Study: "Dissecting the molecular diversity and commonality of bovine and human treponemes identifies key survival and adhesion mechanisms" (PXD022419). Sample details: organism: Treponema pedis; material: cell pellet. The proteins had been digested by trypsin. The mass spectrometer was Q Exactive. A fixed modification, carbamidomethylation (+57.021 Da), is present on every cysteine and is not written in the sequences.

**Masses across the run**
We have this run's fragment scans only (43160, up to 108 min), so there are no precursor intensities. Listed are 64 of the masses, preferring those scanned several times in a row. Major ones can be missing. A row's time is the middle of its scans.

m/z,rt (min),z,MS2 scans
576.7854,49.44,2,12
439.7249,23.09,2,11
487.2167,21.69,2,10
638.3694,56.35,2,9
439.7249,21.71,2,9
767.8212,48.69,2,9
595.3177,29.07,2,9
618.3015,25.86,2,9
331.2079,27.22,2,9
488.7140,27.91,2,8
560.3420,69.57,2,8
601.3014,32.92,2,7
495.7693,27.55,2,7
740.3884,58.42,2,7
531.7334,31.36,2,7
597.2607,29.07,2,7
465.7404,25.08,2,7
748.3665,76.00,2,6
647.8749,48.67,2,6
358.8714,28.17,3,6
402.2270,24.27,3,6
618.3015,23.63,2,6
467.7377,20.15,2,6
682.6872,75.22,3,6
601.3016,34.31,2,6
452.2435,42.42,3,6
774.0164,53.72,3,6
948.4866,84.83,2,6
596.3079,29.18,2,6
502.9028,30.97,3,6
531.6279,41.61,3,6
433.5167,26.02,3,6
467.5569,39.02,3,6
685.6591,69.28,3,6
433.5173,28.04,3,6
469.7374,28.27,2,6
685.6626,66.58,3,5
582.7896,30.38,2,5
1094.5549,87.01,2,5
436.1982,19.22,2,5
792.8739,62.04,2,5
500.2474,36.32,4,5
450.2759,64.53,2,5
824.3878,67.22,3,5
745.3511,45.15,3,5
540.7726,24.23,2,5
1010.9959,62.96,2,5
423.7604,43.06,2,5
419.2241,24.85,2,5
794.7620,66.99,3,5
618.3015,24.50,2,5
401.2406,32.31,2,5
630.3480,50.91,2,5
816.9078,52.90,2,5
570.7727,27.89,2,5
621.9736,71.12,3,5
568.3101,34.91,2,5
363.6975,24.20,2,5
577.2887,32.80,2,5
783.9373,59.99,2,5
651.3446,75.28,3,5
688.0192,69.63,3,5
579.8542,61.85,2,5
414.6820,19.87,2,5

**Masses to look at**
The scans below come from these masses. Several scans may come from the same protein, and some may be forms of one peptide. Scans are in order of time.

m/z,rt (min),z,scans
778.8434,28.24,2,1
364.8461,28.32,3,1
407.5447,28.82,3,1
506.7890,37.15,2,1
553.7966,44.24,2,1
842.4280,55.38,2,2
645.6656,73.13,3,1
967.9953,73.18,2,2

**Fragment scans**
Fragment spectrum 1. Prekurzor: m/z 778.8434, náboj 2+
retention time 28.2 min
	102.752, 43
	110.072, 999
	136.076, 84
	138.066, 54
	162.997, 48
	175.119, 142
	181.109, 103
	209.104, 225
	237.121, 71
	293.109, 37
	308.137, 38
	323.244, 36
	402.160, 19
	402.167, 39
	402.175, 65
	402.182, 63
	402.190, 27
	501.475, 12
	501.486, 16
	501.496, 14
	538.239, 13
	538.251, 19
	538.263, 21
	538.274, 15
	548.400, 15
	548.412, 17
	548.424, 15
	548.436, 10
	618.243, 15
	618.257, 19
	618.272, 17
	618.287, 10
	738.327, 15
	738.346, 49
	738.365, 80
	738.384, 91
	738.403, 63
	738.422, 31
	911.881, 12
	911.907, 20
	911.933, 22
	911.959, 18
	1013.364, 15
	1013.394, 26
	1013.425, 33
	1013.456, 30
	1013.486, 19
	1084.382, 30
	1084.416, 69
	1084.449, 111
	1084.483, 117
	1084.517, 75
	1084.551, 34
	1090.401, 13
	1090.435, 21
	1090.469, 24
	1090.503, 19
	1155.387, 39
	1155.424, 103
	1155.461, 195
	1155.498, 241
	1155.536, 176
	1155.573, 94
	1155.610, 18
Matched peaks: 175.119 y1 +R, 538.263 y4 +AYE, 738.384 y6 +SI, 1013.425 y8 +CD, 1084.483 y9 +A, 1155.498 y10 +A, 402.175 b3 +TYH, 1090.469 b10, 618.257 b11-18(2+), 237.121 a2, 181.109 int HA-28, 209.104 int HA, 110.072 imm(H), 136.076 imm(Y)
Proposed sequence: TYHAACDSIAYER (prob. 0.99)
Source protein: Aminotransferase (TPE_1960, S6A8U4, Treponema pedis)

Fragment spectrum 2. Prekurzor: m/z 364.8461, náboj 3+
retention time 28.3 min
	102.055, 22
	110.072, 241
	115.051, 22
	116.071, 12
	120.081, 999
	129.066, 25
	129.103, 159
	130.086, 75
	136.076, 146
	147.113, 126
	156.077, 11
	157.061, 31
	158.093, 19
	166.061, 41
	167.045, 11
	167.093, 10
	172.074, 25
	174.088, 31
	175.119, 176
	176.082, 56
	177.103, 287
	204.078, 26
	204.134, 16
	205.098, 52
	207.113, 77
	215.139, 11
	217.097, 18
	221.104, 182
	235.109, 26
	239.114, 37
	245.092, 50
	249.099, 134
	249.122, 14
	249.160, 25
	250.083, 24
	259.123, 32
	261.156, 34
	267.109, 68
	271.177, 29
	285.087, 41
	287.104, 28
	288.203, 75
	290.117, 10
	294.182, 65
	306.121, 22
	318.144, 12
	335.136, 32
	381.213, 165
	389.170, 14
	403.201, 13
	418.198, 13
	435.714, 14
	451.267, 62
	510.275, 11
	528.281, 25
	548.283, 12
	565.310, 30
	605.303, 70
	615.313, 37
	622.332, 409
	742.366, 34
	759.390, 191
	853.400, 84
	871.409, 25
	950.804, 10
Matched peaks: 175.119 y1 +R, 288.203 y2 +I, 451.267 y3 +Y, 565.310 y4 +N, 622.332 y5 +G, 759.390 y6 +H, 205.098 b2 +GF, 158.093 y1-17, 271.177 y2-17, 548.283 y4-17, 605.303 y5-17, 742.366 y6-17, 871.409 y7-17, 435.714 y7-18(2+), 177.103 a2, 172.074 int GN, 239.114 int EH-28, 249.099 int EH-18, 267.109 int EH, 335.136 int GNY, 102.055 imm(E), 110.072 imm(H), 120.081 imm(F), 136.076 imm(Y)
Proposed sequence: GFEHGNYIR (prob. 0.99)
Source protein: Aminotransferase (TPE_1960, S6A8U4, Treponema pedis)

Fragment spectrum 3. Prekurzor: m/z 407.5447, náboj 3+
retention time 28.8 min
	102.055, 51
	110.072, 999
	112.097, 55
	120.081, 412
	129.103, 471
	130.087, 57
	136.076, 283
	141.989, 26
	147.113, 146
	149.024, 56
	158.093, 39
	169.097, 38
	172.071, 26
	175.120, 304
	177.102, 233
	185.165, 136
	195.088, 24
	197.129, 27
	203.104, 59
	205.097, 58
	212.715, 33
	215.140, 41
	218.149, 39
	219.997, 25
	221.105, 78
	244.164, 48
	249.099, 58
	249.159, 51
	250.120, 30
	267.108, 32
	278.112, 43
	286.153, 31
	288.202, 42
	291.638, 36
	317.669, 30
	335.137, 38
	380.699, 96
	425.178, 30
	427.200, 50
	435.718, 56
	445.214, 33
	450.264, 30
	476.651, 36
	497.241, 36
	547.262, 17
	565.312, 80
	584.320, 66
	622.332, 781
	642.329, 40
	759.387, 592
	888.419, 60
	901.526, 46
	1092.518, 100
Against scan 2, the neutral mass is about 128.10 Da heavier. The peaks in common include scan 2's y1, y2, y4, y5 and y6.
Matched peaks: 175.120 y1 +R, 288.202 y2 +I, 565.312 y4 +NY, 622.332 y5 +G, 759.387 y6 +H, 888.419 y7 +E, 1092.518 y9 +GF, 158.093 y1-17, 435.718 y7-18(2+), 169.097 b2-17, 445.214 b4-17, 291.638 b5-17(2+), 172.071 int GN, 177.102 int GF-28, 195.088 int HG, 205.097 int GF, 249.099 int EH-18, 250.120 int NY-28, 267.108 int EH, 278.112 int NY, 335.137 int GNY, 102.055 imm(E), 110.072 imm(H), 120.081 imm(F), 136.076 imm(Y)
Proposed sequence: KGFEHGNYIR (prob. 0.99)
Source protein: Aminotransferase (TPE_1960, S6A8U4, Treponema pedis)

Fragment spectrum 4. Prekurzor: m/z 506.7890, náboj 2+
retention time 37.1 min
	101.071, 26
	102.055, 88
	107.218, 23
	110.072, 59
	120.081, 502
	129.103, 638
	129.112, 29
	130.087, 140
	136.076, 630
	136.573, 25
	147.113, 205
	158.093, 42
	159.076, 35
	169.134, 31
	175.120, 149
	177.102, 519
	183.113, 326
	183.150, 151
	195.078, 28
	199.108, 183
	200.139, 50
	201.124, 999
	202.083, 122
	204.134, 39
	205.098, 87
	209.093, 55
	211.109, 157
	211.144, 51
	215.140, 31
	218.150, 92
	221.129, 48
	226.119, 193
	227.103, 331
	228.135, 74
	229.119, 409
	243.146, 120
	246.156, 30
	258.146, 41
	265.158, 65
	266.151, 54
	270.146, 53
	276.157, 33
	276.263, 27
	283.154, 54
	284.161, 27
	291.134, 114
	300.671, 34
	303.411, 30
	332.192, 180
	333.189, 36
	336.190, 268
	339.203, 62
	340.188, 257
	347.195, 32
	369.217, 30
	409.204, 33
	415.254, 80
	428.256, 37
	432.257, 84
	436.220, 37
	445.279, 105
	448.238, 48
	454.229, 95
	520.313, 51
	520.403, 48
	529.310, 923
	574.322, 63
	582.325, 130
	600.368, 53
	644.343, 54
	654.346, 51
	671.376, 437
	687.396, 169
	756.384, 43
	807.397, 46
Matched peaks: 218.150 y2 +KA, 332.192 y3 +N, 445.279 y4 +L, 574.322 y5 +E, 671.376 y6 +P, 336.190 y6(2+), 229.119 b2 +EV, 200.139 y2-18, 428.256 y4-17, 654.346 y6-17, 211.109 b2-18, 102.055 a1, 201.124 a2, 340.188 int LPE, 454.229 int PELN, 582.325 int PELNK
Proposed sequence: EVLPELNKA (prob. 0.99)
Source protein: Aminotransferase (TPE_1960, S6A8U4, Treponema pedis)

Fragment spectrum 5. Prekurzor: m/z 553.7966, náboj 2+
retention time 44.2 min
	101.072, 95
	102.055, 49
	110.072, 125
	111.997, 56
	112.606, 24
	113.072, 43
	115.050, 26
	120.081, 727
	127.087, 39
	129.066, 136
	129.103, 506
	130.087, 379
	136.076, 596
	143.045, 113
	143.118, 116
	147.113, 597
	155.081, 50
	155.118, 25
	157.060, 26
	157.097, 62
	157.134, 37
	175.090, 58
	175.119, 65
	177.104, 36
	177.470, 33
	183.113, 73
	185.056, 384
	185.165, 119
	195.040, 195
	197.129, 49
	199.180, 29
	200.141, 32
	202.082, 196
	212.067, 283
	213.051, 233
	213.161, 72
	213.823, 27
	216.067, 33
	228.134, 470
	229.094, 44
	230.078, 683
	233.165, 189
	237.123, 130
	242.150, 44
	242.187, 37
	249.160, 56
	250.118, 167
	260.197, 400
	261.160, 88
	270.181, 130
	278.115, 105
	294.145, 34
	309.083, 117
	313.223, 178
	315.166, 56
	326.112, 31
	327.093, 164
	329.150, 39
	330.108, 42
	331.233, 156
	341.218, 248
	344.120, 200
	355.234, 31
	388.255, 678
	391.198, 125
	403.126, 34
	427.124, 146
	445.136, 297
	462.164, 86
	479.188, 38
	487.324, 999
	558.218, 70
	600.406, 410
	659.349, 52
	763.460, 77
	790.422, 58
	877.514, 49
Matched peaks: 147.113 y1 +K, 260.197 y2 +L, 331.233 y3 +A, 388.255 y4 +G, 487.324 y5 +V, 600.406 y6 +I, 877.514 y8 +NY, 230.078 b2 +DN, 344.120 b3 +N, 129.103 y1-18, 130.087 y1-17, 242.187 y2-18, 313.223 y3-18, 212.067 b2-18, 213.051 b2-17, 326.112 b3-18, 327.093 b3-17, 202.082 a2, 101.072 int GA-28, 129.066 int GA, 157.097 int VG, 185.165 int IV-28, 213.161 int IV, 228.134 int VGA, 229.094 int NN, 242.150 int GAL, 250.118 int NY-28, 270.181 int IVG, 278.115 int NY, 341.218 int IVGA, 391.198 int NYI, 136.076 imm(Y)
Proposed sequence: DNNYIVGALK (prob. 0.99)
Source protein: Aminotransferase (TPE_1960, S6A8U4, Treponema pedis)

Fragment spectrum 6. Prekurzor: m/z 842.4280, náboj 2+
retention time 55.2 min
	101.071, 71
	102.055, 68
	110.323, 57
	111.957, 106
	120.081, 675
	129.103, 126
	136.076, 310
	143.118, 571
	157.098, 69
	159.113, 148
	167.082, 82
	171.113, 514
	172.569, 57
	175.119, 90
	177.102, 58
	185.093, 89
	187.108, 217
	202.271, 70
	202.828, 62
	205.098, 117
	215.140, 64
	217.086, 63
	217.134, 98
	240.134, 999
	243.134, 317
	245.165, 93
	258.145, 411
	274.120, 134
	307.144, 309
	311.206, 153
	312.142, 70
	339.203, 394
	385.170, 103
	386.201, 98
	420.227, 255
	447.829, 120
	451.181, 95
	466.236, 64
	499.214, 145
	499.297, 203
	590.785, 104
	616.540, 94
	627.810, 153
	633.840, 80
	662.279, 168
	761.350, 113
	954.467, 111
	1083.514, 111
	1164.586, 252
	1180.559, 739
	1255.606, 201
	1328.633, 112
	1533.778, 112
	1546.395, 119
Matched peaks: 307.144 y2 +CK, 420.227 y3 +L, 1083.514 y9, 1180.559 y10 +P, 590.785 y10(2+), 171.113 b2 +GI, 258.145 b3 +S, 129.103 y1-18, 240.134 b3-18, 339.203 b4-18, 143.118 a2, 157.098 int PS-28, 159.113 int SV-28, 167.082 int PS-18, 185.093 int PS, 187.108 int SV, 274.120 int LC, 385.170 int PSEA, 499.214 int PSEAN, 662.279 int PSEANY, 102.055 imm(E), 120.081 imm(F), 136.076 imm(Y)
Proposed sequence: GISVFPSEANYVLCK (prob. 0.90)
Source protein: Aminotransferase (TPE_1960, S6A8U4, Treponema pedis)

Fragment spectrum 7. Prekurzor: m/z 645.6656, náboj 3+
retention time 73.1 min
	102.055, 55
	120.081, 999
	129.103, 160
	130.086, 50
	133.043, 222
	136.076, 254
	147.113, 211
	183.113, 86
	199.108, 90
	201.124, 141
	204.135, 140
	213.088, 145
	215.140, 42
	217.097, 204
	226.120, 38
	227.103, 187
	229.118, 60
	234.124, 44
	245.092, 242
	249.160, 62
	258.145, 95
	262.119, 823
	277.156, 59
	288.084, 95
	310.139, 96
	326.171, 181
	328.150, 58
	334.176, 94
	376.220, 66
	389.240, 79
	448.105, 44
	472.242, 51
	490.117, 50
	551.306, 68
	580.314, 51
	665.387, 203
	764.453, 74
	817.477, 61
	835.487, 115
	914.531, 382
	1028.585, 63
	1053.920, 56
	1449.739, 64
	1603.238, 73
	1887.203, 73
Matched peaks: 147.113 y1 +K, 389.240 y3 +LE, 665.387 y5 +YL, 764.453 y6 +V, 835.487 y7 +A, 229.118 b2 +LD, 129.103 y1-18, 130.086 y1-17, 258.145 y2-18, 817.477 y7-18, 201.124 a2, 288.084 int DDG, 310.139 int PET-18, 328.150 int PET, 334.176 int AVY, 376.220 int VYL, 102.055 imm(E), 133.043 imm(C(cam)), 136.076 imm(Y)
Proposed sequence: LDDGVCPETLAVYLLEK (prob. 0.90)
Source protein: Aminotransferase (TPE_1960, S6A8U4, Treponema pedis)

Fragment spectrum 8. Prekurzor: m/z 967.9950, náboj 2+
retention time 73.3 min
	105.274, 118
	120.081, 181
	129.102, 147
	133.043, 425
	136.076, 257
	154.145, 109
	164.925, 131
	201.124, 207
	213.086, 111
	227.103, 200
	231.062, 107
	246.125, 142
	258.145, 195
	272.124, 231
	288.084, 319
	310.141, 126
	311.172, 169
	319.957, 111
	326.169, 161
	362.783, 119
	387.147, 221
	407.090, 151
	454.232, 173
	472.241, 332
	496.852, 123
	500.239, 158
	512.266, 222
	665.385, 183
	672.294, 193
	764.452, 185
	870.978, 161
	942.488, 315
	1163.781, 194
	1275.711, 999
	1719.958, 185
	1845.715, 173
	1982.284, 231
Matched peaks: 665.385 y5, 764.452 y6 +V, 1275.711 y11, 500.239 b5, 129.102 y1-18, 258.145 y2-18, 201.124 a2, 472.241 a5, 272.124 int DGV, 288.084 int DDG, 133.043 imm(C(cam)), 136.076 imm(Y)
Proposed sequence: LDDGVCPETLAVYLLEK (prob. 0.90)
Source protein: Aminotransferase (TPE_1960, S6A8U4, Treponema pedis)

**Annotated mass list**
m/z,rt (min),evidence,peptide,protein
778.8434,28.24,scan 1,TYHAACDSIAYER,Aminotransferase (S6A8U4)
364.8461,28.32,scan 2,GFEHGNYIR,Aminotransferase (S6A8U4)
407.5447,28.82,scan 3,KGFEHGNYIR,Aminotransferase (S6A8U4)
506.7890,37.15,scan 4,EVLPELNKA,Aminotransferase (S6A8U4)
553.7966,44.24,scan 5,DNNYIVGALK,Aminotransferase (S6A8U4)
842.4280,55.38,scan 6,GISVFPSEANYVLCK,Aminotransferase (S6A8U4)
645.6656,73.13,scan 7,LDDGVCPETLAVYLLEK,Aminotransferase (S6A8U4)
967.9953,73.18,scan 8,LDDGVCPETLAVYLLEK,Aminotransferase (S6A8U4)

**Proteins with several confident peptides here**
- Scans 1, 2, 3, 4, 5, 6, 7 and 8: 7 peptides of Aminotransferase (TPE_1960, S6A8U4, Treponema pedis). These scans cover residues 531-543, 555-586, 598-607 and 615-633 of its 633 residues.